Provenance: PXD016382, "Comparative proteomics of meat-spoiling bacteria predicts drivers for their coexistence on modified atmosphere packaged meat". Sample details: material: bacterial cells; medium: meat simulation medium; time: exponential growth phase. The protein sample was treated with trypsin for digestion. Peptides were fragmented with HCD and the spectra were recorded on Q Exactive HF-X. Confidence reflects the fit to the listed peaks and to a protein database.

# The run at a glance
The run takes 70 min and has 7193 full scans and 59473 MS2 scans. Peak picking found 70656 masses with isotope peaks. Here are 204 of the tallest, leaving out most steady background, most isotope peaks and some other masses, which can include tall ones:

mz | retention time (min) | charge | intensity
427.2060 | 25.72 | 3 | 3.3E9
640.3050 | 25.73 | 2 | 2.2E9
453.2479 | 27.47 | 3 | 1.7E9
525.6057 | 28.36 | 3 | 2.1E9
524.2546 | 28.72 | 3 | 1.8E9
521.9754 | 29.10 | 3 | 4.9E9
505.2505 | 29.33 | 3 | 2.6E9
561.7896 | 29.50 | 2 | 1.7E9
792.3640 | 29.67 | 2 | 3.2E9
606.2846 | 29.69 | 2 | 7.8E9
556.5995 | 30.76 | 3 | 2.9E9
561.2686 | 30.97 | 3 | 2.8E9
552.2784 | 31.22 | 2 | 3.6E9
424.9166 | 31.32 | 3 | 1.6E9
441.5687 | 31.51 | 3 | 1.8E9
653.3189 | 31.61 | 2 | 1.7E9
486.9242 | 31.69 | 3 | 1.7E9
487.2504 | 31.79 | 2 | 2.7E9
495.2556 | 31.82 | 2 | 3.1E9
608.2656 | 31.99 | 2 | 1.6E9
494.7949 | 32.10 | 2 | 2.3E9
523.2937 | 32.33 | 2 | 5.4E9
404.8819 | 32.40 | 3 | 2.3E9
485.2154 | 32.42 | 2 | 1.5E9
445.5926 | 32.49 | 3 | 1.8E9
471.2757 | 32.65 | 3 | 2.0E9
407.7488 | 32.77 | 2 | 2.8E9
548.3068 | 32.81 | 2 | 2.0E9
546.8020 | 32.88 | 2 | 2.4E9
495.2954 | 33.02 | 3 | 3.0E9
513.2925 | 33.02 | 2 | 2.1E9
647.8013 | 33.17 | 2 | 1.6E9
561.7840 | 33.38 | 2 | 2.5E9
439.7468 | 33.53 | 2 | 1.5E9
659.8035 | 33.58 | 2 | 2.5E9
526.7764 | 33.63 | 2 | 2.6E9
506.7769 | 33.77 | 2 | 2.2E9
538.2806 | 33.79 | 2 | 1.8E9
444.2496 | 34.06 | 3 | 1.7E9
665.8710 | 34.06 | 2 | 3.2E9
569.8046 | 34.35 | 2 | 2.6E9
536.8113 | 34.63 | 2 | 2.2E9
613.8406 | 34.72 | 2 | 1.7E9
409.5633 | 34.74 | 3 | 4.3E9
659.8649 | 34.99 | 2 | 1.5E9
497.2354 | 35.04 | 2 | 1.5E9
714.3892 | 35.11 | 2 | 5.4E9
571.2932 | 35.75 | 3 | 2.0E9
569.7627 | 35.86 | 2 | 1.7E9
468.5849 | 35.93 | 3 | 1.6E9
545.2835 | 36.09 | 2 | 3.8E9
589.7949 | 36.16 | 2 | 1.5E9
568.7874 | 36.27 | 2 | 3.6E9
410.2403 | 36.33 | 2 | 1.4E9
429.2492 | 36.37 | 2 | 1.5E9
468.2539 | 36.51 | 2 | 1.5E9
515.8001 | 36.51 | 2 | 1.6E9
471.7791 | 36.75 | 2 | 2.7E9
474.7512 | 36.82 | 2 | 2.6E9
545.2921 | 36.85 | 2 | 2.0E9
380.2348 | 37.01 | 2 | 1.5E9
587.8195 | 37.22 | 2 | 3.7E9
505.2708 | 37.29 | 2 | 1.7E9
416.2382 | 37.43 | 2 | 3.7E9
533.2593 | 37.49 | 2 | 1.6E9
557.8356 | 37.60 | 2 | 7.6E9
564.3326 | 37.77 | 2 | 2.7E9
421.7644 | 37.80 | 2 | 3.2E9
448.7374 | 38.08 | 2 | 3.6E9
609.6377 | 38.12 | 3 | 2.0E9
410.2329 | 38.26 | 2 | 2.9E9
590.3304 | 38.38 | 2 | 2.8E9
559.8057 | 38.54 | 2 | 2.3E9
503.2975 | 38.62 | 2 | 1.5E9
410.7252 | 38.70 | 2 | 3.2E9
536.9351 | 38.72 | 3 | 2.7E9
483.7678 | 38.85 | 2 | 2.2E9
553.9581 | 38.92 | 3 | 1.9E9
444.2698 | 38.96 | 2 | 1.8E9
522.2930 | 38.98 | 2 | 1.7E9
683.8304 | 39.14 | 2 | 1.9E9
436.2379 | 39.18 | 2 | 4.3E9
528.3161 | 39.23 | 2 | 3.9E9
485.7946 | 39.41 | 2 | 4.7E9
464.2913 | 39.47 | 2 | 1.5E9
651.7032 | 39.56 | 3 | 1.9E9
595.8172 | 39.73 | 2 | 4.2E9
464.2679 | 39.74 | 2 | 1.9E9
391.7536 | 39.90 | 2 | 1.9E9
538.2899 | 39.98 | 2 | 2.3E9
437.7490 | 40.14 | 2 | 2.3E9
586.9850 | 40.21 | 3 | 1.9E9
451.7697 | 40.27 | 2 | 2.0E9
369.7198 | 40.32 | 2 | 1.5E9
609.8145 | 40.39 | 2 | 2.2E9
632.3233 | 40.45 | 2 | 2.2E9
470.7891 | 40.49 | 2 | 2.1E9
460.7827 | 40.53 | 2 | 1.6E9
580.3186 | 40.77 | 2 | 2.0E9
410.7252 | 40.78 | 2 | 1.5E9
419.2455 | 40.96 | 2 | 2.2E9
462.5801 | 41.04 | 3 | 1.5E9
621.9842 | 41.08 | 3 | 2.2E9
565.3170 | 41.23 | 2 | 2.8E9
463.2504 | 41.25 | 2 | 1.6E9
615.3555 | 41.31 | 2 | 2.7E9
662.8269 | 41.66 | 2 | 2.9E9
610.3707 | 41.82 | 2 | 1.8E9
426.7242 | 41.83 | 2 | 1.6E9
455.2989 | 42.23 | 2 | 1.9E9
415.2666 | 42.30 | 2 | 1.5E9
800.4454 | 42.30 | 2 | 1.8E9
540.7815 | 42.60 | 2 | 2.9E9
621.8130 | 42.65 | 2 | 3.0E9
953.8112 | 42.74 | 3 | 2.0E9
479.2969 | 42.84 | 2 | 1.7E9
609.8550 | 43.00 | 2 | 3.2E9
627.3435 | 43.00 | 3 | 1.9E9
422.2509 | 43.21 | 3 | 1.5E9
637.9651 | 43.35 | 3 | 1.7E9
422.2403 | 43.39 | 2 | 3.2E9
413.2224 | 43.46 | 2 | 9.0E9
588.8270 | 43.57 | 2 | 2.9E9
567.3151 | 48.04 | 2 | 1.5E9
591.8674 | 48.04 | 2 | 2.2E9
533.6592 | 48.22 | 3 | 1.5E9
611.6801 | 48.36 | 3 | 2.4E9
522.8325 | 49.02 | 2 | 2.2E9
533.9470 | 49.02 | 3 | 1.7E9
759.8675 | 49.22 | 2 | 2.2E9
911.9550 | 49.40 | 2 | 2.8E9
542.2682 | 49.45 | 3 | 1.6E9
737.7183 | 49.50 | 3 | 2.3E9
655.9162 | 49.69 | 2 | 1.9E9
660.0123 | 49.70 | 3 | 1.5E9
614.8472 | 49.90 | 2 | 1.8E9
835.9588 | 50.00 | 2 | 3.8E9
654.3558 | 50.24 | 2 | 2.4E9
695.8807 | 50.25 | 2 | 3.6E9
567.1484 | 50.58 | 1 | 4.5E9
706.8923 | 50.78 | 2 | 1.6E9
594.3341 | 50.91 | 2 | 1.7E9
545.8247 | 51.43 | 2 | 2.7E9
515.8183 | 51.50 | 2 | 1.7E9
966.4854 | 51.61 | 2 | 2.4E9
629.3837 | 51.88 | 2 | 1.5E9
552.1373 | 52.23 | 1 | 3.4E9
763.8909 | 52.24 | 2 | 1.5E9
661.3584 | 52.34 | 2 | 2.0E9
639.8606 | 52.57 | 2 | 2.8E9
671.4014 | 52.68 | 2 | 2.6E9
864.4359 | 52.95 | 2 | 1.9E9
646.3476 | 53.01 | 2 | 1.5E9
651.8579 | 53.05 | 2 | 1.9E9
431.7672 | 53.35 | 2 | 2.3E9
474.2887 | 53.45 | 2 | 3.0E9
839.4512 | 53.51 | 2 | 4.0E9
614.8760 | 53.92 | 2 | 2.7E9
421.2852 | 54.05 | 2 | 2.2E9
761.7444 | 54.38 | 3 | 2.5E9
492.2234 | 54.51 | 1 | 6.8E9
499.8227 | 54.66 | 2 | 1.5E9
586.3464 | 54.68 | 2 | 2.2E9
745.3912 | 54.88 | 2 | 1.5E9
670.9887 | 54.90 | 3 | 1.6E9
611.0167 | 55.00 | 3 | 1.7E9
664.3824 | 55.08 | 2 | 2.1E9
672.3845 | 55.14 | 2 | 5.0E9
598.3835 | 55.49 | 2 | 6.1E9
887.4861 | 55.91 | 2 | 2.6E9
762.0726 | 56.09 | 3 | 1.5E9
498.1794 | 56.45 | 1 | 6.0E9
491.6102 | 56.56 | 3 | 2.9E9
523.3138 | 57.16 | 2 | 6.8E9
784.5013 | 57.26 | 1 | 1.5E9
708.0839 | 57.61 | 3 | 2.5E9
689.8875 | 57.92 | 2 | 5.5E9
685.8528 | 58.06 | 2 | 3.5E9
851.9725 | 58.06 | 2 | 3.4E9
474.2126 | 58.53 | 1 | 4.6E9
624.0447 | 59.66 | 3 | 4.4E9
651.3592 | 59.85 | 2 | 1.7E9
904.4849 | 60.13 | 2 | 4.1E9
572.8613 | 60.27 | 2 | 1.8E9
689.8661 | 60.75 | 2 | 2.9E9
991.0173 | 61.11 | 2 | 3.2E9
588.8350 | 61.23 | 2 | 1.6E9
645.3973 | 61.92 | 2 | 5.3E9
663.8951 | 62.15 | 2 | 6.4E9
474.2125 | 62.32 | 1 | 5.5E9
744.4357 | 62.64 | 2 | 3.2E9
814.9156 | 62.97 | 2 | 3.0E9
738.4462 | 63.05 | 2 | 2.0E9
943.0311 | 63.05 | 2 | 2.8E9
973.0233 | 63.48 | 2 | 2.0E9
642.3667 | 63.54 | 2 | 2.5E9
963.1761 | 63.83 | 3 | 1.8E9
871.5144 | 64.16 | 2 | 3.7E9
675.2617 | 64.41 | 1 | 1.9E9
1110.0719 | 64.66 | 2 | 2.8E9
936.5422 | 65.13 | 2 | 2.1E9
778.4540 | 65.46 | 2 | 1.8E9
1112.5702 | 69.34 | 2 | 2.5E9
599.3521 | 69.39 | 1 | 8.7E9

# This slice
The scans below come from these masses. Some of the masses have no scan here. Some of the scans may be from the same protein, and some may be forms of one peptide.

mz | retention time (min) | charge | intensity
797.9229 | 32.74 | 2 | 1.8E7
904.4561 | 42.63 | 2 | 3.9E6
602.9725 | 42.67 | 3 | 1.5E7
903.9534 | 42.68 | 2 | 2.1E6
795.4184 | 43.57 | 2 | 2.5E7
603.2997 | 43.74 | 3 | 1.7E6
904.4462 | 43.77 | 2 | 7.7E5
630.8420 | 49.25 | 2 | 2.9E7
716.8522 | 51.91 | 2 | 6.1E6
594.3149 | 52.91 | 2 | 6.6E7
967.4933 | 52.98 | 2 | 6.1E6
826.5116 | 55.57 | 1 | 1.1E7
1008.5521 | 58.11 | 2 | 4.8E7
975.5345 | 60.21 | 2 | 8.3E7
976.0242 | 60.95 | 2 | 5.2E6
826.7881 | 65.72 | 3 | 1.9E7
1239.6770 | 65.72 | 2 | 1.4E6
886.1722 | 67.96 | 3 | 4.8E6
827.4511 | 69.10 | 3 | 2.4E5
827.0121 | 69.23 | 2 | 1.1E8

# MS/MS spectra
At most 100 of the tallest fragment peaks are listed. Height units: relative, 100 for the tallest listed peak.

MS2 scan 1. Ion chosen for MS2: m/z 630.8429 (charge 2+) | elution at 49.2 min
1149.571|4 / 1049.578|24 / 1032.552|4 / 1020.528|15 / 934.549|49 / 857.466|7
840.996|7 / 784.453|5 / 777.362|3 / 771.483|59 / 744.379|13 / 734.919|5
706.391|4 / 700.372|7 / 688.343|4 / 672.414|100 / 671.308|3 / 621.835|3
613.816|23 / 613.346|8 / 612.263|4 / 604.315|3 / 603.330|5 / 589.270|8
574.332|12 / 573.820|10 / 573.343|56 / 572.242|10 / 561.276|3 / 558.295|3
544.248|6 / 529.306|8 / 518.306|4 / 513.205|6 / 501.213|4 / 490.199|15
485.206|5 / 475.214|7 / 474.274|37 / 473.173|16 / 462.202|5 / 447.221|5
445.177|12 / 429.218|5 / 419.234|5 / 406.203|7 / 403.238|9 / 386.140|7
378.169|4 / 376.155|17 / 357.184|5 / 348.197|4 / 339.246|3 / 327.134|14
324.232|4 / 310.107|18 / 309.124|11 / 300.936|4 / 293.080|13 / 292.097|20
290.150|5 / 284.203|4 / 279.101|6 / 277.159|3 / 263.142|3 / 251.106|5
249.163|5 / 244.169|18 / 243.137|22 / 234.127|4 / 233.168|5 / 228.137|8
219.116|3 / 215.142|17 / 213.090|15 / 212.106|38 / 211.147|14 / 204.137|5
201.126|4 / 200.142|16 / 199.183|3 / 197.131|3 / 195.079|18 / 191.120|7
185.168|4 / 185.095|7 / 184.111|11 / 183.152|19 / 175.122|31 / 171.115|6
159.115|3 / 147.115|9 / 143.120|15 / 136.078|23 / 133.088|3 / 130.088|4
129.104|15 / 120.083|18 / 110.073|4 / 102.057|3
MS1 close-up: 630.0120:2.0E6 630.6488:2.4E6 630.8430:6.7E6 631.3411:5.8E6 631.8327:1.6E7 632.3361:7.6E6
Fragment annotation:
m/z 175.122: y1
m/z 290.150: y2
m/z 403.238: y3
m/z 474.274: y4
m/z 573.343: y5
m/z 672.414: y6
m/z 771.483: y7
m/z 934.549: y8
m/z 1049.578: y9
m/z 573.820: y10++
m/z 212.106: b2
m/z 327.134: b3
m/z 490.199: b4
m/z 589.270: b5
m/z 688.343: b6
m/z 1032.552: y9-NH3
m/z 195.079: b2-NH3
m/z 309.124: b3-H2O
m/z 310.107: b3-NH3
m/z 473.173: b4-NH3
m/z 572.242: b5-NH3
m/z 671.308: b6-NH3
m/z 184.111: a2
m/z 462.202: a4
m/z 561.276: a5
m/z 621.835: parent-H2O++
m/z 143.120: internal VA-CO
m/z 171.115: internal VA
m/z 185.095: internal PD-CO
m/z 213.090: internal PD
m/z 251.106: internal DY-CO
m/z 263.142: internal YV
m/z 279.101: internal DY
m/z 284.203: internal VAL
m/z 376.155: internal PDY
m/z 378.169: internal DYV
m/z 136.078: Y immonium
Sequences that fit:
- NPDYVVVALDR (confidence 99%)
Another precursor seems to contribute: IEYLWQADPK (2+, m/z 631.83): y1 147.115, b2 243.137, y2 244.169, b3 406.203, y5 558.295, y6 744.379, y7 857.466, y8 1020.528, y9 1149.571

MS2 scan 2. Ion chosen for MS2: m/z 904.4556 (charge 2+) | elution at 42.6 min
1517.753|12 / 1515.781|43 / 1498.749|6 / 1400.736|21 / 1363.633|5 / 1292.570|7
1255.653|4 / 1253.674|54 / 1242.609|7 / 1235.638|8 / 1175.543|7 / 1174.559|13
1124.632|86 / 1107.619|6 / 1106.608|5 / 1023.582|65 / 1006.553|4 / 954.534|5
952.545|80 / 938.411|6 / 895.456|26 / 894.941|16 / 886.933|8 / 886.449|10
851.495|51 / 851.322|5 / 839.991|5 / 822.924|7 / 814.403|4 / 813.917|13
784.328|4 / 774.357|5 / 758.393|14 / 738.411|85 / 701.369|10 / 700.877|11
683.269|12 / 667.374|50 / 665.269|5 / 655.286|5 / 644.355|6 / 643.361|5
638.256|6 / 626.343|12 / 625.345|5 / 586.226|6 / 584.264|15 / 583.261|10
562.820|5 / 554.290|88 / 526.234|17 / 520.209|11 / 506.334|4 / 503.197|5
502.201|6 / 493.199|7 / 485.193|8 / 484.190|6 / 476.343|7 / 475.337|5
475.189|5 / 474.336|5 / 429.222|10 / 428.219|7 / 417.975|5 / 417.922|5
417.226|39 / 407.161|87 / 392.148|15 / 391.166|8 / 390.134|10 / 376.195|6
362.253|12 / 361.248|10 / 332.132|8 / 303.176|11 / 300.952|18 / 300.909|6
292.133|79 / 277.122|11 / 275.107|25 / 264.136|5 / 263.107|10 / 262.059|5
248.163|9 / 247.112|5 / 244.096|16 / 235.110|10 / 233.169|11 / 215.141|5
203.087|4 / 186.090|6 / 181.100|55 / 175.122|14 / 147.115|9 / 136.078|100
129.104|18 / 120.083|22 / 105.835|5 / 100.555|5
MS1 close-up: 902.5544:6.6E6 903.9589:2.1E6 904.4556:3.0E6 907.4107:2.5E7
Fragment annotation:
m/z 175.122: y1
m/z 417.226: y4
m/z 554.290: y5
m/z 667.374: y6
m/z 738.411: y7
m/z 851.495: y8
m/z 952.545: y9
m/z 1023.582: y10
m/z 1124.632: y11
m/z 562.820: y11++
m/z 1253.674: y12
m/z 1400.736: y13
m/z 700.877: y13++
m/z 1515.781: y14
m/z 758.393: y14++
m/z 292.133: b2
m/z 407.161: b3
m/z 784.328: b6
m/z 1006.553: y10-NH3
m/z 1498.749: y14-NH3
m/z 275.107: b2-NH3
m/z 390.134: b3-NH3
m/z 665.269: b5-H2O
m/z 264.136: a2
m/z 894.941: parent-H2O++
m/z 215.141: internal TL
m/z 235.110: internal DF-CO
m/z 244.096: internal QD
m/z 263.107: internal DF
m/z 277.122: internal FE
m/z 391.166: internal QDF
m/z 392.148: internal DFE
m/z 493.199: internal DFET
m/z 520.209: internal QDFE
m/z 120.083: F immonium
m/z 136.078: Y immonium
Sequences that fit:
- YQDFETATLAIHNGAR picked at isotope +1 (confidence 99%)

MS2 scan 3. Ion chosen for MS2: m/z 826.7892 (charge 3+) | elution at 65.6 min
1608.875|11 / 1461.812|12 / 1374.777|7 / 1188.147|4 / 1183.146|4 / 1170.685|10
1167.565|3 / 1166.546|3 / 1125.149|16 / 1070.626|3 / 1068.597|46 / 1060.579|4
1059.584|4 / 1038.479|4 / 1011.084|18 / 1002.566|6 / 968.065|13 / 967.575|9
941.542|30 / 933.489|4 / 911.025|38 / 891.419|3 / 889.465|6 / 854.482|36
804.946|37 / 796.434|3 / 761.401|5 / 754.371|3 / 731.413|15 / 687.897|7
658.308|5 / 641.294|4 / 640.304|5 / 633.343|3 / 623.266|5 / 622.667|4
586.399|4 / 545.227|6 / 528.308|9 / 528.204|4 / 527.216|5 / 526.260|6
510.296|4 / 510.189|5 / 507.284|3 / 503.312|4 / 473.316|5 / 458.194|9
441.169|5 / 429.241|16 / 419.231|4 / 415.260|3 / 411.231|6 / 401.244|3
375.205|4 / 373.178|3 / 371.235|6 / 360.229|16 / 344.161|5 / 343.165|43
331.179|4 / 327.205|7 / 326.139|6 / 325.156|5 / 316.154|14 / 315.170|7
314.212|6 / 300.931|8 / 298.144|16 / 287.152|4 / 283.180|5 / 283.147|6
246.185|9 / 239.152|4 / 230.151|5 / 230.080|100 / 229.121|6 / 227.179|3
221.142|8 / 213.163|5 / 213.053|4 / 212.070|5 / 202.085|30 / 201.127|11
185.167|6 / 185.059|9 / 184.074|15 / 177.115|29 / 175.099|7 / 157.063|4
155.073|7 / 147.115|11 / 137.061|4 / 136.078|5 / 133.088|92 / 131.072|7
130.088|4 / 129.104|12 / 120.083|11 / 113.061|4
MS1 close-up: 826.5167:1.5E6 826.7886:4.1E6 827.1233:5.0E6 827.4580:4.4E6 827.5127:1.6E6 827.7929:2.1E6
Fragment annotation:
m/z 147.115: y1
m/z 246.185: y2
m/z 360.229: y3
m/z 473.316: y4
m/z 586.399: y5
m/z 941.542: y8
m/z 1170.685: y10
m/z 1374.777: y12
m/z 687.897: y12++
m/z 1461.812: y13
m/z 731.413: y13++
m/z 1608.875: y14
m/z 804.946: y14++
m/z 854.482: y15++
m/z 911.025: y16++
m/z 967.575: y17++
m/z 1011.084: y18++
m/z 1068.597: y19++
m/z 1125.149: y20++
m/z 230.080: b2
m/z 343.165: b3
m/z 458.194: b4
m/z 545.227: b5
m/z 658.308: b6
m/z 129.104: y1-H2O
m/z 130.088: y1-NH3
m/z 796.434: y14-NH3++
m/z 1002.566: y18-NH3++
m/z 1059.584: y19-H2O++
m/z 212.070: b2-H2O
m/z 213.053: b2-NH3
m/z 325.156: b3-H2O
m/z 326.139: b3-NH3
m/z 441.169: b4-NH3
m/z 527.216: b5-H2O
m/z 528.204: b5-NH3
m/z 640.304: b6-H2O
m/z 754.371: b7-NH3
m/z 202.085: a2
m/z 315.170: a3
m/z 185.167: internal LV-CO
m/z 201.127: internal SL
m/z 213.163: internal LV
m/z 227.179: internal LL
m/z 229.121: internal DI
m/z 230.151: internal TK
m/z 298.144: internal IDS-H2O
m/z 314.212: internal SLL
m/z 316.154: internal IDS
m/z 327.205: internal TKP
m/z 429.241: internal IDSL
m/z 120.083: F immonium
Sequences that fit:
- NDIDSLLVFSGFTKPEELLNVK (confidence 99%)

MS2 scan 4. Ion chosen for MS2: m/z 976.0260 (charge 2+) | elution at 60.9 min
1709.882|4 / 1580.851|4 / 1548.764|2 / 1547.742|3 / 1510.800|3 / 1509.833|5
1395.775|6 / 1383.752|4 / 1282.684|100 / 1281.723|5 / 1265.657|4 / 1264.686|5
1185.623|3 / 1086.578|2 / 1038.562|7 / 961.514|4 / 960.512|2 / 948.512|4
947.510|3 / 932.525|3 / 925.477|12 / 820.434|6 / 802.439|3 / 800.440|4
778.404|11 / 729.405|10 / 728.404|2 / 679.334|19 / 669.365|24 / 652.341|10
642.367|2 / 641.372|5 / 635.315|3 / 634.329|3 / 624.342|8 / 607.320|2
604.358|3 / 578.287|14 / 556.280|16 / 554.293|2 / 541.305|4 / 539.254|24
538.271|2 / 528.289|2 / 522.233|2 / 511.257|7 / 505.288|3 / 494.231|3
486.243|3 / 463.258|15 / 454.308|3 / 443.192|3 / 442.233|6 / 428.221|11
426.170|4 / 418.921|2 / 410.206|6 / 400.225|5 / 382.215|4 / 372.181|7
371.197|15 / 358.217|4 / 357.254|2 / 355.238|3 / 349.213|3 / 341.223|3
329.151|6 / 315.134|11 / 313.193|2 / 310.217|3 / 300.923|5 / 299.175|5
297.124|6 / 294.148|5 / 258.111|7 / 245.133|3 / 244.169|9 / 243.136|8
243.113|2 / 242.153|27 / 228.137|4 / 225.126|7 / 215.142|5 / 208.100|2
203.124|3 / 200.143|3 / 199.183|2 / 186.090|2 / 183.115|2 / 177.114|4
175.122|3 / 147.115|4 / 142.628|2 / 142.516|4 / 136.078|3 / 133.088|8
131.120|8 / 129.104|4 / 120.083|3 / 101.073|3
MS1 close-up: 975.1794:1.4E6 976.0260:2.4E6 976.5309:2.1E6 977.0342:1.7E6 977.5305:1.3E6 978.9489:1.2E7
Fragment annotation:
m/z 147.115: y1
m/z 349.213: y3
m/z 463.258: y4
m/z 578.287: y5
m/z 679.334: y6
m/z 778.404: y7
m/z 925.477: y8
m/z 1038.562: y9
m/z 1185.623: y10
m/z 1282.684: y11
m/z 1395.775: y12
m/z 1580.851: y14
m/z 1709.882: y15
m/z 242.153: b2
m/z 371.197: b3
m/z 442.233: b4
m/z 556.280: b5
m/z 669.365: b6
m/z 129.104: y1-H2O
m/z 1265.657: y11-NH3
m/z 225.126: b2-NH3
m/z 538.271: b5-H2O
m/z 539.254: b5-NH3
m/z 652.341: b6-NH3
m/z 528.289: a5
m/z 641.372: a6
m/z 186.090: internal AN
m/z 200.143: internal NI-CO
m/z 228.137: internal NI
m/z 245.133: internal PF
m/z 258.111: internal QE
m/z 297.124: internal EAN-H2O
m/z 299.175: internal ANI
m/z 315.134: internal EAN
m/z 329.151: internal QEA
m/z 358.217: internal IPF
m/z 428.221: internal EANI
m/z 443.192: internal QEAN
m/z 505.288: internal PFLF
m/z 604.358: internal PFLFV
m/z 101.073: Q immonium
m/z 120.083: F immonium
Sequences that fit:
- LQEANIPFLFVTN[Deamidated]NTTK (confidence 95%)

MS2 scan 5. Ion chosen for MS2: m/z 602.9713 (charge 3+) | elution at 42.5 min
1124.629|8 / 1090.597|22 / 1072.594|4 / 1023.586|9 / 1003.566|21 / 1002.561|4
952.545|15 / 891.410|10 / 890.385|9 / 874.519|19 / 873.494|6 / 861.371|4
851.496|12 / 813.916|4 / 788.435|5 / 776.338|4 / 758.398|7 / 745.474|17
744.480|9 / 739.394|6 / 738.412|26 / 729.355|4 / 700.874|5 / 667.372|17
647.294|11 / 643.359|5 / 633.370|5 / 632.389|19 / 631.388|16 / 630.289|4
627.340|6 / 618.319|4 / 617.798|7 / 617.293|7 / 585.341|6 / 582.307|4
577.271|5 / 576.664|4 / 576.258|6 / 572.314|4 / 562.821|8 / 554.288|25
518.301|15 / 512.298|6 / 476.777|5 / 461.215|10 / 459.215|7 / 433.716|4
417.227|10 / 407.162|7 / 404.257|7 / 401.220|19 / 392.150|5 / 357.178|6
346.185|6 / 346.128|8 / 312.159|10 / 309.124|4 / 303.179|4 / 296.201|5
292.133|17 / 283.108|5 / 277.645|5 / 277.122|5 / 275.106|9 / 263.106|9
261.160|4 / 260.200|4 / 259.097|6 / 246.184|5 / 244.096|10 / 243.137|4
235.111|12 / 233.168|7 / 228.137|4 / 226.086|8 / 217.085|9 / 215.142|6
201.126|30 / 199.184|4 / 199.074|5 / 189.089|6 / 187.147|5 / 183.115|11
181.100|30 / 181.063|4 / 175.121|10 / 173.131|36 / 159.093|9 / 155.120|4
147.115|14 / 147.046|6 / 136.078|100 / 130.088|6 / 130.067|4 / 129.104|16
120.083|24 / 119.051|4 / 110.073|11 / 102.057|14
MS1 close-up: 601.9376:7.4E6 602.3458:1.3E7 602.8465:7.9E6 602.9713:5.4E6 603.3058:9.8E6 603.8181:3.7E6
Fragment annotation:
m/z 175.121: y1
m/z 303.179: y3
m/z 417.227: y4
m/z 554.288: y5
m/z 277.645: y5++
m/z 667.372: y6
m/z 738.412: y7
m/z 851.496: y8
m/z 952.545: y9
m/z 476.777: y9++
m/z 1023.586: y10
m/z 512.298: y10++
m/z 1124.629: y11
m/z 562.821: y11++
m/z 627.340: y12++
m/z 700.874: y13++
m/z 758.398: y14++
m/z 292.133: b2
m/z 407.162: b3
m/z 813.916: y15-NH3++
m/z 275.106: b2-NH3
m/z 392.150: internal DFE
m/z 102.057: E immonium
m/z 110.073: H immonium
m/z 120.083: F immonium
m/z 136.078: Y immonium
Sequences that fit:
- YQDFETATLAIHNGAR (confidence 99%)
Another precursor seems to contribute: LSEELLNGTVK (2+, m/z 601.84): y1 147.115, b2 201.126, y2 246.184, y4 404.257, b4 459.215, y5 518.301, y6 631.388, y9 1002.561

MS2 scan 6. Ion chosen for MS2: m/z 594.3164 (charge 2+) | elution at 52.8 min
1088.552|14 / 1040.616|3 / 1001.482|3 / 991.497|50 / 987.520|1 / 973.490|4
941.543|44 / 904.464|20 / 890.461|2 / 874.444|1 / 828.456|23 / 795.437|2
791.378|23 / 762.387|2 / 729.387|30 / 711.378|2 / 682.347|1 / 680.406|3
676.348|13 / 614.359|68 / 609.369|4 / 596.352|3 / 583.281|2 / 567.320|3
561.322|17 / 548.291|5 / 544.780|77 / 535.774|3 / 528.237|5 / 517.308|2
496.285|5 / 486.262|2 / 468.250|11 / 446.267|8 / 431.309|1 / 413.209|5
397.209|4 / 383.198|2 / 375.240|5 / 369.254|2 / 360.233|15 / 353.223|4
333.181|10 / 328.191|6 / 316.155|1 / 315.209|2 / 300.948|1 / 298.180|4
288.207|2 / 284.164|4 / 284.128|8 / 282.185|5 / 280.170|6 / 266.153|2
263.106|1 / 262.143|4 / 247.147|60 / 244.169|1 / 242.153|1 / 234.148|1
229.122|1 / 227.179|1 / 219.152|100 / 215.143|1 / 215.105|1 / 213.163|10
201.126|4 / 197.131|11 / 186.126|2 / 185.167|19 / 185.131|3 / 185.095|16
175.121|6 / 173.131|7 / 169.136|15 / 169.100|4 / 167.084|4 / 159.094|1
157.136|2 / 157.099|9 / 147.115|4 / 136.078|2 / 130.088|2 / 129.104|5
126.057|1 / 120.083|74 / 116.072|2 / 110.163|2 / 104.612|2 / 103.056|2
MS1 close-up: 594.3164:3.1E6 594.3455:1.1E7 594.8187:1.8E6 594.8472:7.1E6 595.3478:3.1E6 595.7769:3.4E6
Fragment annotation:
m/z 175.121: y1
m/z 288.207: y2
m/z 375.240: y3
m/z 561.322: y4
m/z 676.348: y5
m/z 791.378: y6
m/z 904.464: y7
m/z 991.497: y8
m/z 1088.552: y9
m/z 544.780: y9++
m/z 197.131: b2
m/z 284.164: b3
m/z 973.490: y8-H2O
m/z 535.774: y9-H2O++
m/z 266.153: b3-H2O
m/z 169.136: a2
m/z 280.170: internal PSL-H2O
m/z 298.180: internal PSL
m/z 316.155: internal SLD
m/z 413.209: internal PSLD
m/z 528.237: internal PSLDD
m/z 159.094: W immonium
Sequences that fit:
- VPSLDDWSLR (confidence 99%)
Another precursor seems to contribute: FVLVDPALADK (2+, m/z 594.35): y1 147.115, b2 247.147, y2 262.143, y3 333.181, b3 360.233, y4 446.267, y5 517.308, y6 614.359, y7 729.387, y8 828.456, y9 941.543, y10 1040.616

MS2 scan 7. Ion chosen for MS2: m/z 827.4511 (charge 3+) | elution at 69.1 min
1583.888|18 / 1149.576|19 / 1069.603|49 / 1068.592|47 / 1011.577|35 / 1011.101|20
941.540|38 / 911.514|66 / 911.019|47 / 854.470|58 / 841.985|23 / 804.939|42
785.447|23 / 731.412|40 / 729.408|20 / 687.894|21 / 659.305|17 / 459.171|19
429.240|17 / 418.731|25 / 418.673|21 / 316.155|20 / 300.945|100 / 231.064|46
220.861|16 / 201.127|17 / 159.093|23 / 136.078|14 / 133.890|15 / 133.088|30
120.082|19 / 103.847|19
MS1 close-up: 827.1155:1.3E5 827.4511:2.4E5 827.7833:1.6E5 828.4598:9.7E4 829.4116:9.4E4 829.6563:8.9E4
Fragment annotation:
m/z 941.540: y8
m/z 687.894: y12++
m/z 731.412: y13++
m/z 804.939: y14++
m/z 854.470: y15++
m/z 911.019: y16++
m/z 1068.592: y19++
m/z 231.064: b2
m/z 459.171: b4
m/z 659.305: b6
m/z 316.155: a3
m/z 201.127: internal SL
m/z 429.240: internal IDSL
m/z 120.082: F immonium
m/z 911.514: y16++ M+1
Sequences that fit:
- N[Deamidated]DIDSLLVFSGFTKPEELLNVK picked at isotope +1 (confidence 90%)

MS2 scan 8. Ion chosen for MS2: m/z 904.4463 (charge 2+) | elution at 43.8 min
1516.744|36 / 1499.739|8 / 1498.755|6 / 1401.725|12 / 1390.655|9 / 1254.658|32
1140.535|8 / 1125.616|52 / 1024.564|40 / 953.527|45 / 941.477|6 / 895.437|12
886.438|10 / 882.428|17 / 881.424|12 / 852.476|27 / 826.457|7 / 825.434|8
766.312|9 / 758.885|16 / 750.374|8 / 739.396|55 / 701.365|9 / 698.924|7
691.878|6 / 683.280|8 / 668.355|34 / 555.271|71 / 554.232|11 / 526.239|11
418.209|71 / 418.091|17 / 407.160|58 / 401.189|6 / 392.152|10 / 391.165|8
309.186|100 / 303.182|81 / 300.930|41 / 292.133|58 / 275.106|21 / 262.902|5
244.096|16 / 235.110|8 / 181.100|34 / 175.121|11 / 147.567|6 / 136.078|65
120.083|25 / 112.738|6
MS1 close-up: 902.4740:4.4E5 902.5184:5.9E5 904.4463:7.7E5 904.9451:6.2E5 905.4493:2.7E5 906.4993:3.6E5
Against scan 5, this peptide measures about 0.99 Da heavier. Recurring here: scan 5's b2, b3, y1 and y3. Moved by the same mass: that scan's y4 to 418.209, y5 to 555.271, y6 to 668.355, y7 to 739.396, y8 to 852.476.
Fragment annotation:
m/z 175.121: y1
m/z 303.182: y3
m/z 418.209: y4
m/z 555.271: y5
m/z 668.355: y6
m/z 739.396: y7
m/z 852.476: y8
m/z 953.527: y9
m/z 1024.564: y10
m/z 1125.616: y11
m/z 1254.658: y12
m/z 1401.725: y13
m/z 701.365: y13++
m/z 1516.744: y14
m/z 758.885: y14++
m/z 292.133: b2
m/z 407.160: b3
m/z 554.232: b4
m/z 683.280: b5
m/z 1140.535: b10
m/z 1498.755: y14-H2O
m/z 1499.739: y14-NH3
m/z 750.374: y14-NH3++
m/z 275.106: b2-NH3
m/z 766.312: b6-H2O
m/z 526.239: a4
m/z 895.437: parent-H2O++
m/z 244.096: internal QD
m/z 391.165: internal QDF
m/z 392.152: internal DFE
m/z 120.083: F immonium
m/z 136.078: Y immonium
Sequences that fit:
- YQDFETATLAIHN[Deamidated]GAR (confidence 99%)

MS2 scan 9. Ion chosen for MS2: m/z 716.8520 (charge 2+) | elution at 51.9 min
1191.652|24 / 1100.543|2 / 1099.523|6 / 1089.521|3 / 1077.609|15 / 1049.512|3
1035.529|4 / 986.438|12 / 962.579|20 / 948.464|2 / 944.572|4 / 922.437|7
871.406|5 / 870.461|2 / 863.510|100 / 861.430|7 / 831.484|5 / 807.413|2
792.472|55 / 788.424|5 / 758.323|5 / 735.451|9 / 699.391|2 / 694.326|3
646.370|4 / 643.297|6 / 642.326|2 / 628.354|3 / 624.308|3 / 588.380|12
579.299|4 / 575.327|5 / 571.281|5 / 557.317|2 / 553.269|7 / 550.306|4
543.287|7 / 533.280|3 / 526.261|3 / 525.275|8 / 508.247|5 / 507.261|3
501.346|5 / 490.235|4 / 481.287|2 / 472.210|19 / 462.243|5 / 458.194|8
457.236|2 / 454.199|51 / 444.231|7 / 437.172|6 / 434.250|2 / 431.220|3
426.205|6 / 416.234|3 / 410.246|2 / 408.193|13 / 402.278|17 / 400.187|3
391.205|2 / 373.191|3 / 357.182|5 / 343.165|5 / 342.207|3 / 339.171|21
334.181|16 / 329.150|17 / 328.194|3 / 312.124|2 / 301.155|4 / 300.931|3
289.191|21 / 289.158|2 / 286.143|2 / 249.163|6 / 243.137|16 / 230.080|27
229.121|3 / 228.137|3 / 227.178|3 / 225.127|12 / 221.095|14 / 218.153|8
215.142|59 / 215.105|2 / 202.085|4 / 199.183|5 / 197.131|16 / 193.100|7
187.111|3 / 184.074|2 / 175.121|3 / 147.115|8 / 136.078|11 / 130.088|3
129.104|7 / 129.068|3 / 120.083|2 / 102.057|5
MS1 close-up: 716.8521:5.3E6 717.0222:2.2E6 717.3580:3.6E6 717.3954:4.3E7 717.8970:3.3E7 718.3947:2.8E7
Fragment annotation:
m/z 175.121: y1
m/z 643.297: y5
m/z 758.323: y6
m/z 871.406: y7
m/z 986.438: y8
m/z 1099.523: y9
m/z 221.095: b2
m/z 334.181: b3
m/z 579.299: y5-CH4SO
m/z 694.326: y6-CH4SO
m/z 807.413: y7-CH4SO
m/z 922.437: y8-CH4SO
m/z 1035.529: y9-CH4SO
m/z 193.100: a2
m/z 136.078: Y immonium
Sequences that fit:
- GYLIDLDGTM[Oxidation]YR (confidence 90%)
Another precursor seems to contribute: EINDVAGFSVIAAK (2+, m/z 717.40): y1 147.115, y2 218.153, b2 243.137, y3 289.191, b3 357.182, y4 402.278, b4 472.210, y5 501.346, b5 571.281, y6 588.380, y7 735.451, y8 792.472, y9 863.510, y10 962.579, y11 1077.609, y12 1191.652

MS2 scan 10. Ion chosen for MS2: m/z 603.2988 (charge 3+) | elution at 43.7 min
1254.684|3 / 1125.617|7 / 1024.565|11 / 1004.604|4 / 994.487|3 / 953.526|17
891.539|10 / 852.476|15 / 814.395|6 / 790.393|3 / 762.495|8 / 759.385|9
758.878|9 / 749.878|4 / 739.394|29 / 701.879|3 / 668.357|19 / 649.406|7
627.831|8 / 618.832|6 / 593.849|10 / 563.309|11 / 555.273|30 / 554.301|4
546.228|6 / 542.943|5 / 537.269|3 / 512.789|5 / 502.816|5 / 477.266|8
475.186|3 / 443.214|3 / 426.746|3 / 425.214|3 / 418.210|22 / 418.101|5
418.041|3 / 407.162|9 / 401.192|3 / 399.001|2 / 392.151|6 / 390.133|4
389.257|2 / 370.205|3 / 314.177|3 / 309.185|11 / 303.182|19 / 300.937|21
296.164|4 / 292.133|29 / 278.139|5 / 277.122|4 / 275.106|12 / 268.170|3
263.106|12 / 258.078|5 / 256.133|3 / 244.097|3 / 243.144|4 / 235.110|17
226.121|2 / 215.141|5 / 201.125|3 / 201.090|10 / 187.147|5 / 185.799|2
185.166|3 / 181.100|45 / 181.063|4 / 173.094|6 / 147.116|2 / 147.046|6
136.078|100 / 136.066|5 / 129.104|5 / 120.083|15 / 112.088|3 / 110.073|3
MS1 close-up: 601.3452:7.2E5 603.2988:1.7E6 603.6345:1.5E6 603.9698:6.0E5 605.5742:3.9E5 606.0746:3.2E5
Same neutral mass as scan 8, in a different charge state and at about the same time. The peaks in common include that scan's y5, y6, y7, y8, y9, y10, y11 and y14++.
Fragment annotation:
m/z 303.182: y3
m/z 418.210: y4
m/z 555.273: y5
m/z 278.139: y5++
m/z 668.357: y6
m/z 739.394: y7
m/z 370.205: y7++
m/z 852.476: y8
m/z 426.746: y8++
m/z 953.526: y9
m/z 477.266: y9++
m/z 1024.565: y10
m/z 512.789: y10++
m/z 1125.617: y11
m/z 563.309: y11++
m/z 627.831: y12++
m/z 758.878: y14++
m/z 292.133: b2
m/z 407.162: b3
m/z 554.301: y11-H2O++
m/z 618.832: y12-H2O++
m/z 749.878: y14-H2O++
m/z 814.395: y15-NH3++
m/z 275.106: b2-NH3
m/z 390.133: b3-NH3
m/z 173.094: internal TA
m/z 187.147: internal TL-CO
m/z 215.141: internal TL
m/z 235.110: internal DF-CO
m/z 244.097: internal QD
m/z 263.106: internal DF
m/z 277.122: internal FE
m/z 392.151: internal DFE
m/z 110.073: H immonium
m/z 112.088: R-NH3 immonium
m/z 120.083: F immonium
m/z 136.078: Y immonium
m/z 759.385: y14++ M+1
Sequences that fit:
- YQDFETATLAIHN[Deamidated]GAR (confidence 99%)

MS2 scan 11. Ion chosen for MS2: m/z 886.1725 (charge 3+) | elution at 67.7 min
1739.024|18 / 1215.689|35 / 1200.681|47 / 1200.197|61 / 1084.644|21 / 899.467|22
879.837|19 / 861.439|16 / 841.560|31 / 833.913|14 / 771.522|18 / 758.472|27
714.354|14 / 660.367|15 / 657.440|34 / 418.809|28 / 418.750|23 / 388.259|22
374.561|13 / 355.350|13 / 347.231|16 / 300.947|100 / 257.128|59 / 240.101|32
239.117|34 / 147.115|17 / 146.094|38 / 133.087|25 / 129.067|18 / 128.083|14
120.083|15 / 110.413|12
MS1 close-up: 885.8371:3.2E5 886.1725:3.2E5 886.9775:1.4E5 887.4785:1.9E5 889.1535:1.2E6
Fragment annotation:
m/z 147.115: y1
m/z 388.259: y4
m/z 657.440: y7
m/z 841.560: y9
m/z 1084.644: y11
m/z 1215.689: y12
m/z 1739.024: y17
m/z 257.128: b2
m/z 239.117: b2-H2O
m/z 240.101: b2-NH3
m/z 714.354: b6-NH3
m/z 899.467: b8-NH3
m/z 879.837: parent-NH3+++
Sequences that fit:
- QQPTYIGKPEAIIMNEALGVIGLAK picked at isotope +2 (confidence 90%)

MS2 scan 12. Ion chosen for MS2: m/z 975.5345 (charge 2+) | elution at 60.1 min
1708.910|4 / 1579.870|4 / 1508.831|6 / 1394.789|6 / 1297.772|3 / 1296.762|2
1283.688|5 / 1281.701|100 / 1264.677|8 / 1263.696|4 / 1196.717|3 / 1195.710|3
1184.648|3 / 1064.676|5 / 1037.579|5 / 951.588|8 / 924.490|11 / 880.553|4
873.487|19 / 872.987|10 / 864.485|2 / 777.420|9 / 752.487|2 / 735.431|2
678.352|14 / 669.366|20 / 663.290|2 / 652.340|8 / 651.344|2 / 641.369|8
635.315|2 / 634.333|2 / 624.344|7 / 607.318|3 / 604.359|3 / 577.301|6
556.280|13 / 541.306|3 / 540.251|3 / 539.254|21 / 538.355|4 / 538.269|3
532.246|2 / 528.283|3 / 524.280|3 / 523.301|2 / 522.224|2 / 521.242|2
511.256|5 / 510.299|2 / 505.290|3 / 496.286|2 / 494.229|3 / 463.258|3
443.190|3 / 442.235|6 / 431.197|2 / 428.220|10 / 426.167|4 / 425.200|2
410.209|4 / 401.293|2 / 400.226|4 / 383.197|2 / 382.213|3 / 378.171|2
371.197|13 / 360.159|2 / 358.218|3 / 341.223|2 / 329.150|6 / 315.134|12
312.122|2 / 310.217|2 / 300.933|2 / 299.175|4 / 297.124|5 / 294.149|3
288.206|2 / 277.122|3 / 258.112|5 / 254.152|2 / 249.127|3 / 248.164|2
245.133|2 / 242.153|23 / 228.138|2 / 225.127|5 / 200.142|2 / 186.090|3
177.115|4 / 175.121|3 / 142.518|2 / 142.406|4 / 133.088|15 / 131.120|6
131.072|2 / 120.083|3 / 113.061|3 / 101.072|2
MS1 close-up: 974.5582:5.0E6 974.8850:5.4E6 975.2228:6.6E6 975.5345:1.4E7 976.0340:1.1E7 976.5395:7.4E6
Against scan 4, this peptide measures about 0.98 Da lighter. Shared peaks include that scan's b2, b3, b4, b5, b6 and y4. Shifted by that mass: scan 4's y5 to 577.301, y6 to 678.352, y7 to 777.420, y8 to 924.490, y9 to 1037.579.
Fragment annotation:
m/z 248.164: y2
m/z 463.258: y4
m/z 577.301: y5
m/z 678.352: y6
m/z 777.420: y7
m/z 924.490: y8
m/z 1037.579: y9
m/z 1184.648: y10
m/z 1281.701: y11
m/z 1394.789: y12
m/z 1508.831: y13
m/z 1579.870: y14
m/z 1708.910: y15
m/z 242.153: b2
m/z 371.197: b3
m/z 442.235: b4
m/z 556.280: b5
m/z 669.366: b6
m/z 1263.696: y11-H2O
m/z 1264.677: y11-NH3
m/z 225.127: b2-NH3
m/z 538.269: b5-H2O
m/z 539.254: b5-NH3
m/z 652.340: b6-NH3
m/z 528.283: a5
m/z 641.369: a6
m/z 186.090: internal AN
m/z 200.142: internal NI-CO
m/z 228.138: internal NI
m/z 245.133: internal PF
m/z 258.112: internal QE
m/z 297.124: internal EAN-H2O
m/z 299.175: internal ANI
m/z 315.134: internal EAN
m/z 329.150: internal QEA
m/z 358.218: internal IPF
m/z 428.220: internal EANI
m/z 431.197: internal TNNT
m/z 505.290: internal PFLF
m/z 604.359: internal PFLFV
m/z 101.072: Q immonium
m/z 120.083: F immonium
Sequences that fit:
- LQEANIPFLFVTNNTTK (confidence 99%)

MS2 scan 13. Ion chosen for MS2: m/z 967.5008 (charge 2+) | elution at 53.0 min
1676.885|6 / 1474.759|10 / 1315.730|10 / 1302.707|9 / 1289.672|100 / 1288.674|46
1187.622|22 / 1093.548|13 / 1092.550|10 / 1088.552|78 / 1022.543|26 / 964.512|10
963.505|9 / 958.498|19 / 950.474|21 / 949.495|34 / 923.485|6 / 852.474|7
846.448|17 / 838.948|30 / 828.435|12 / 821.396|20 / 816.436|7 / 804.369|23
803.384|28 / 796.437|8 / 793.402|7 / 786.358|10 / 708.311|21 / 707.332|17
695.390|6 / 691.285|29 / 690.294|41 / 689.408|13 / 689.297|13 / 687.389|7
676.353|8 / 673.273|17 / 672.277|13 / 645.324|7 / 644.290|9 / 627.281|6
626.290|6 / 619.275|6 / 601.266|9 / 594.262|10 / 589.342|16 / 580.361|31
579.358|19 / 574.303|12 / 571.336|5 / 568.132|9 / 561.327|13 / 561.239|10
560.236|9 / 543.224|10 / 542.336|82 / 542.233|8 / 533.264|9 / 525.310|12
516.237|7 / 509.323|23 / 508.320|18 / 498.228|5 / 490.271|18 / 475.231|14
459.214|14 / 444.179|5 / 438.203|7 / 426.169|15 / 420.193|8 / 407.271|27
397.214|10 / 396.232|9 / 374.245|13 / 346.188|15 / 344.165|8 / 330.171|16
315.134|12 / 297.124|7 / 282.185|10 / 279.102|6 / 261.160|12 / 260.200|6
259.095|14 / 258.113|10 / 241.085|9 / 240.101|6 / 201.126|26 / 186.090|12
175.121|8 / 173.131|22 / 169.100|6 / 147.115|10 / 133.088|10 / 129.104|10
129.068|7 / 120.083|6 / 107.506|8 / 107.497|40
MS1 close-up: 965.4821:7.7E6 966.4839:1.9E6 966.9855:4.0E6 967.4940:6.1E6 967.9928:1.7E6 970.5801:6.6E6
Relative to scan 6, the neutral mass is about 746.37 Da heavier. Shared peaks include scan 6's y1, y4, y5 and y9.
Fragment annotation:
m/z 175.121: y1
m/z 561.327: y4
m/z 676.353: y5
m/z 1088.552: y9
m/z 1187.622: y10
m/z 1315.730: y11
m/z 1676.885: y14
m/z 838.948: y14++
m/z 258.113: b2
m/z 619.275: b5
m/z 846.448: b7
m/z 240.101: b2-H2O
m/z 241.085: b2-NH3
m/z 438.203: b4-H2O
m/z 601.266: b5-H2O
m/z 828.435: b7-H2O
m/z 958.498: parent-H2O++
Sequences that fit:
- EQPTYKVPSLDDWSLR (confidence 90%)
Another precursor seems to contribute: TLDEGQPVEFEIVEGNR (2+, m/z 966.49): b3 330.171, y3 346.188, b4 459.214, y4 475.231, b5 516.237, y5 574.303, y6 687.389, y7 816.436, y8 963.505, y9 1092.550, y11 1288.674

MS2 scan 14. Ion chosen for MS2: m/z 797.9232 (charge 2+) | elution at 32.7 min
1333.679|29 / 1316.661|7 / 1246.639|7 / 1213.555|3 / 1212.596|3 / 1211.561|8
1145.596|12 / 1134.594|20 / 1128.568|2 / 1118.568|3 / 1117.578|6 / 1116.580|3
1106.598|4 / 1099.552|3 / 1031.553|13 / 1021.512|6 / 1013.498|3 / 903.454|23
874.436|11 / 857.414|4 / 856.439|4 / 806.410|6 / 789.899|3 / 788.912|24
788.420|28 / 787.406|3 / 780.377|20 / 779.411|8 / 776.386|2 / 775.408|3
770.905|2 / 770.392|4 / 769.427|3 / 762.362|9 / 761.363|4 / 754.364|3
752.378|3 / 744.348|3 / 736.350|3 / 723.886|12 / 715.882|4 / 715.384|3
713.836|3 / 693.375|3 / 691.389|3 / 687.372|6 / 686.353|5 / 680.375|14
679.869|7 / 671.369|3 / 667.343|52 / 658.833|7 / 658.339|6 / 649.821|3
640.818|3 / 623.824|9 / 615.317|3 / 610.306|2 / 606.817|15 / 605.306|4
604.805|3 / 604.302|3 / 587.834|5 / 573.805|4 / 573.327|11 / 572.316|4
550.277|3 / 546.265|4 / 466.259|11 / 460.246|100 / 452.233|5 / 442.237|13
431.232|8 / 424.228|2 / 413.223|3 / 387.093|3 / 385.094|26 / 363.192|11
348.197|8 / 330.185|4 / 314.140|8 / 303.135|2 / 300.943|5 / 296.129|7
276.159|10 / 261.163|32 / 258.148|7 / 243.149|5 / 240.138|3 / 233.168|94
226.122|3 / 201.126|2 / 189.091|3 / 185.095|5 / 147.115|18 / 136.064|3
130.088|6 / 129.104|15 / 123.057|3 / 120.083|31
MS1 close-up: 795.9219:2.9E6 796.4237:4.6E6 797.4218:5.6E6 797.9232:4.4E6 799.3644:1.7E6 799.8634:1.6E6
Fragment annotation:
m/z 147.115: y1
m/z 276.159: y2
m/z 363.192: y3
m/z 460.246: y4
m/z 573.327: y5
m/z 687.372: y6
m/z 788.420: y7
m/z 903.454: y8
m/z 452.233: y8++
m/z 1031.553: y9
m/z 1145.596: y10
m/z 1246.639: y11
m/z 623.824: y11++
m/z 1333.679: y12
m/z 667.343: y12++
m/z 723.886: y13++
m/z 261.163: b2
m/z 348.197: b3
m/z 691.389: b6
m/z 806.410: b7
m/z 1021.512: b9
m/z 1134.594: b10
m/z 129.104: y1-H2O
m/z 130.088: y1-NH3
m/z 258.148: y2-H2O
m/z 442.237: y4-H2O
m/z 1128.568: y10-NH3
m/z 615.317: y11-NH3++
m/z 1316.661: y12-NH3
m/z 658.339: y12-H2O++
m/z 658.833: y12-NH3++
m/z 243.149: b2-H2O
m/z 330.185: b3-H2O
m/z 431.232: b4-H2O
m/z 546.265: b5-NH3
m/z 1116.580: b10-H2O
m/z 1117.578: b10-NH3
m/z 233.168: a2
m/z 1106.598: a10
m/z 788.912: parent-NH3++
m/z 185.095: internal PS
m/z 189.091: internal ST
m/z 201.126: internal IS
m/z 296.129: internal PSE-H2O
m/z 303.135: internal STN
m/z 314.140: internal PSE
m/z 120.083: F immonium
Sequences that fit:
- FISTNKDTNLPSEK picked at isotope +1 (confidence 99%)

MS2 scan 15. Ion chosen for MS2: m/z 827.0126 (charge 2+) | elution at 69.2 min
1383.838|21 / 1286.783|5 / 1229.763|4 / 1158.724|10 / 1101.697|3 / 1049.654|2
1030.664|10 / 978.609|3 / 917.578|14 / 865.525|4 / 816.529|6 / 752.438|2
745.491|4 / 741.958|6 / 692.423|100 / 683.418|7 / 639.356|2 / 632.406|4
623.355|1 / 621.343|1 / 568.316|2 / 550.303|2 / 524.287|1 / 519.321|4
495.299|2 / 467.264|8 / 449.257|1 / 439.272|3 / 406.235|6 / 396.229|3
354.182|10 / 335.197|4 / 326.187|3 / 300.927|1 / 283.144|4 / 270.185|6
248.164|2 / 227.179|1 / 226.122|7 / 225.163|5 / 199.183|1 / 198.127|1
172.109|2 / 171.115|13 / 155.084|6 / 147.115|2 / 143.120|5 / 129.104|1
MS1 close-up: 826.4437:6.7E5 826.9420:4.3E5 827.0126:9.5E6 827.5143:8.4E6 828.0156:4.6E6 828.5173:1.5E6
Fragment annotation:
m/z 147.115: y1
m/z 248.164: y2
m/z 335.197: y3
m/z 406.235: y4
m/z 519.321: y5
m/z 632.406: y6
m/z 745.491: y7
m/z 816.529: y8
m/z 917.578: y9
m/z 1030.664: y10
m/z 1101.697: y11
m/z 1158.724: y12
m/z 1229.763: y13
m/z 1286.783: y14
m/z 1383.838: y15
m/z 692.423: y15++
m/z 741.958: y16++
m/z 171.115: b2
m/z 270.185: b3
m/z 495.299: b6
m/z 623.355: b8
m/z 129.104: y1-H2O
m/z 683.418: y15-H2O++
m/z 143.120: a2
m/z 155.084: internal PG
m/z 199.183: internal LL-CO
m/z 226.122: internal PGA
m/z 227.179: internal LL
m/z 283.144: internal PGAG
m/z 354.182: internal PGAGA
m/z 467.264: internal PGAGAL
Sequences that fit:
- GLVPGAGALTALLIASTK (confidence 99%)

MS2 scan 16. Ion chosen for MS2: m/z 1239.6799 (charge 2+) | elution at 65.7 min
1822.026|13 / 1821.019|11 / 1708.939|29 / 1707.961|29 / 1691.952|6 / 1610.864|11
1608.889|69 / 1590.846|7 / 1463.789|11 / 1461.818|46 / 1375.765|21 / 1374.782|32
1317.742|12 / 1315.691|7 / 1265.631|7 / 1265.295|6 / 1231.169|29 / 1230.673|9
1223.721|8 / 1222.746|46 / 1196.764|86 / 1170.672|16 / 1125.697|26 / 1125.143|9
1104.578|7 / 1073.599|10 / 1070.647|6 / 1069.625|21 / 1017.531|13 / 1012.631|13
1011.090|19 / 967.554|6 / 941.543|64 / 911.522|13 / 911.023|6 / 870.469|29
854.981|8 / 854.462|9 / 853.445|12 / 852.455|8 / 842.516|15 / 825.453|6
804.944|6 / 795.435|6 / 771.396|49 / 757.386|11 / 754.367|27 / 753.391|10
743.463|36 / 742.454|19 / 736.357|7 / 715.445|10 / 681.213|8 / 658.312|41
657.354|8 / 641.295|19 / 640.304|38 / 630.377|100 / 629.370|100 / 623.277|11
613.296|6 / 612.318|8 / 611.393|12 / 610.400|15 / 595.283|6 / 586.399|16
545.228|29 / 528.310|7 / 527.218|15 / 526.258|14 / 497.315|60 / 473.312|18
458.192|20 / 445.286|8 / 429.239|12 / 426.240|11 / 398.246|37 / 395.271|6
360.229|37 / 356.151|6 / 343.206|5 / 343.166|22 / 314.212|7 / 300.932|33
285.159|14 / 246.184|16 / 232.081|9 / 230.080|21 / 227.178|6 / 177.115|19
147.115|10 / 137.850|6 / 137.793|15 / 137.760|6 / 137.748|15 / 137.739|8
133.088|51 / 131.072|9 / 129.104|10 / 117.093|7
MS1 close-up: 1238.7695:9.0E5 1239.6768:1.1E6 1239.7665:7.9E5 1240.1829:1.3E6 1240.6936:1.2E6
The same neutral mass as scan 3, at another charge and at about the same time. The peaks in common include scan 3's y12, y13, y14, y14++, y16++, y17++, y18++ and y20++.
Fragment annotation:
m/z 147.115: y1
m/z 246.184: y2
m/z 360.229: y3
m/z 473.312: y4
m/z 586.399: y5
m/z 715.445: y6
m/z 941.543: y8
m/z 1069.625: y9
m/z 1170.672: y10
m/z 1317.742: y11
m/z 1374.782: y12
m/z 1461.818: y13
m/z 1608.889: y14
m/z 804.944: y14++
m/z 1707.961: y15
m/z 1821.019: y16
m/z 911.023: y16++
m/z 967.554: y17++
m/z 1011.090: y18++
m/z 1125.143: y20++
m/z 230.080: b2
m/z 343.166: b3
m/z 458.192: b4
m/z 545.228: b5
m/z 658.312: b6
m/z 771.396: b7
m/z 870.469: b8
m/z 1017.531: b9
m/z 1104.578: b10
m/z 129.104: y1-H2O
m/z 343.206: y3-NH3
m/z 1590.846: y14-H2O
m/z 527.218: b5-H2O
m/z 640.304: b6-H2O
m/z 641.295: b6-NH3
m/z 753.391: b7-H2O
m/z 754.367: b7-NH3
m/z 852.455: b8-H2O
m/z 853.445: b8-NH3
m/z 1230.673: parent-H2O++
m/z 1231.169: parent-NH3++
m/z 227.178: internal LL
m/z 314.212: internal SLL
m/z 356.151: internal PEE
m/z 429.239: internal IDSL
m/z 1822.026: y16 M+1
Sequences that fit:
- NDIDSLLVFSGFTKPEELLNVK (confidence 99%)

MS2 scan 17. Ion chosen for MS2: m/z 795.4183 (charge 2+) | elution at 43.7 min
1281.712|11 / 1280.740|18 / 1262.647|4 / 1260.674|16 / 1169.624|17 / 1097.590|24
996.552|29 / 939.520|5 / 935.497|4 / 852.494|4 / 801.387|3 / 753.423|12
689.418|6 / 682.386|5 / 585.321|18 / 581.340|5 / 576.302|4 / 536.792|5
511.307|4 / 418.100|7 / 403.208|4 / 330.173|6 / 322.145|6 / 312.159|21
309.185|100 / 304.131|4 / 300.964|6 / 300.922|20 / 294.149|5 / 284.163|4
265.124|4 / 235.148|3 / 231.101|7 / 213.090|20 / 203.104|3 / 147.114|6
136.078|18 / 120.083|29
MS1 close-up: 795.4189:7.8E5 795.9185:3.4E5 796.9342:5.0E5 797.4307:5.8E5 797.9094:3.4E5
Fragment annotation:
m/z 147.114: y1
m/z 581.340: y5
m/z 682.386: y6
m/z 753.423: y7
m/z 852.494: y8
m/z 939.520: y9
m/z 996.552: y10
m/z 1097.590: y11
m/z 1260.674: y12
m/z 231.101: b2
m/z 330.173: b3
m/z 213.090: b2-H2O
m/z 312.159: b3-H2O
m/z 203.104: a2
m/z 304.131: internal YTG-H2O
m/z 322.145: internal YTG
m/z 136.078: Y immonium
Sequences that fit:
- ETVYTGSVATASYLK (confidence 99%)

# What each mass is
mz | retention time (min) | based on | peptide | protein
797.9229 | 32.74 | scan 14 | FISTNKDTNLPSEK picked at isotope +1 | TIGR01457 family HAD-type hydrolase (A0A5F0N1U8)
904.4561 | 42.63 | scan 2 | YQDFETATLAIHNGAR picked at isotope +1 | TIGR01457 family HAD-type hydrolase (A0A5F0N1U8)
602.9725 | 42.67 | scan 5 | YQDFETATLAIHNGAR | TIGR01457 family HAD-type hydrolase (A0A5F0N1U8)
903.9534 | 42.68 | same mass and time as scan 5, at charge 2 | YQDFETATLAIHNGAR | TIGR01457 family HAD-type hydrolase (A0A5F0N1U8)
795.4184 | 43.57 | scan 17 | ETVYTGSVATASYLK | TIGR01457 family HAD-type hydrolase (A0A5F0N1U8)
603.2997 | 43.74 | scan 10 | YQDFETATLAIHN[Deamidated]GAR | TIGR01457 family HAD-type hydrolase (A0A5F0N1U8)
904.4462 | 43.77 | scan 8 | YQDFETATLAIHN[Deamidated]GAR | TIGR01457 family HAD-type hydrolase (A0A5F0N1U8)
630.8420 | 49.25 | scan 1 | NPDYVVVALDR | TIGR01457 family HAD-type hydrolase (A0A5F0N1U8)
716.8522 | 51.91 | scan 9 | GYLIDLDGTM[Oxidation]YR | TIGR01457 family HAD-type hydrolase (A0A5F0N1U8)
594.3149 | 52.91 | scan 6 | VPSLDDWSLR | TIGR01457 family HAD-type hydrolase (A0A5F0N1U8)
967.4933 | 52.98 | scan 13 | EQPTYKVPSLDDWSLR | TIGR01457 family HAD-type hydrolase (A0A5F0N1U8)
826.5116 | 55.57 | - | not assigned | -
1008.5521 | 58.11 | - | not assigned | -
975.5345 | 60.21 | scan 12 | LQEANIPFLFVTNNTTK | TIGR01457 family HAD-type hydrolase (A0A5F0N1U8)
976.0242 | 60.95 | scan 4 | LQEANIPFLFVTN[Deamidated]NTTK | TIGR01457 family HAD-type hydrolase (A0A5F0N1U8)
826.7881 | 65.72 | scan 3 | NDIDSLLVFSGFTKPEELLNVK | TIGR01457 family HAD-type hydrolase (A0A5F0N1U8)
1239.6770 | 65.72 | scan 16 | NDIDSLLVFSGFTKPEELLNVK | TIGR01457 family HAD-type hydrolase (A0A5F0N1U8)
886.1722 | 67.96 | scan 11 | QQPTYIGKPEAIIMNEALGVIGLAK picked at isotope +2 | TIGR01457 family HAD-type hydrolase (A0A5F0N1U8)
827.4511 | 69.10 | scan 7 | N[Deamidated]DIDSLLVFSGFTKPEELLNVK picked at isotope +1 | TIGR01457 family HAD-type hydrolase (A0A5F0N1U8)
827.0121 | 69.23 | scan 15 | GLVPGAGALTALLIASTK | TIGR01457 family HAD-type hydrolase (A0A5F0N1U8)

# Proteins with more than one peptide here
- Scans 1, 2, 3, 4, 5, 6, 7, 8, 9, 10, 11, 12, 13, 14, 15, 16 and 17: 11 peptides of TIGR01457 family HAD-type hydrolase (CKN69_05325, A0A5F0N1U8). These scans cover residues 5-16, 31-47, 67-81, 112-122, 126-198 and 218-255 of its 255 residues.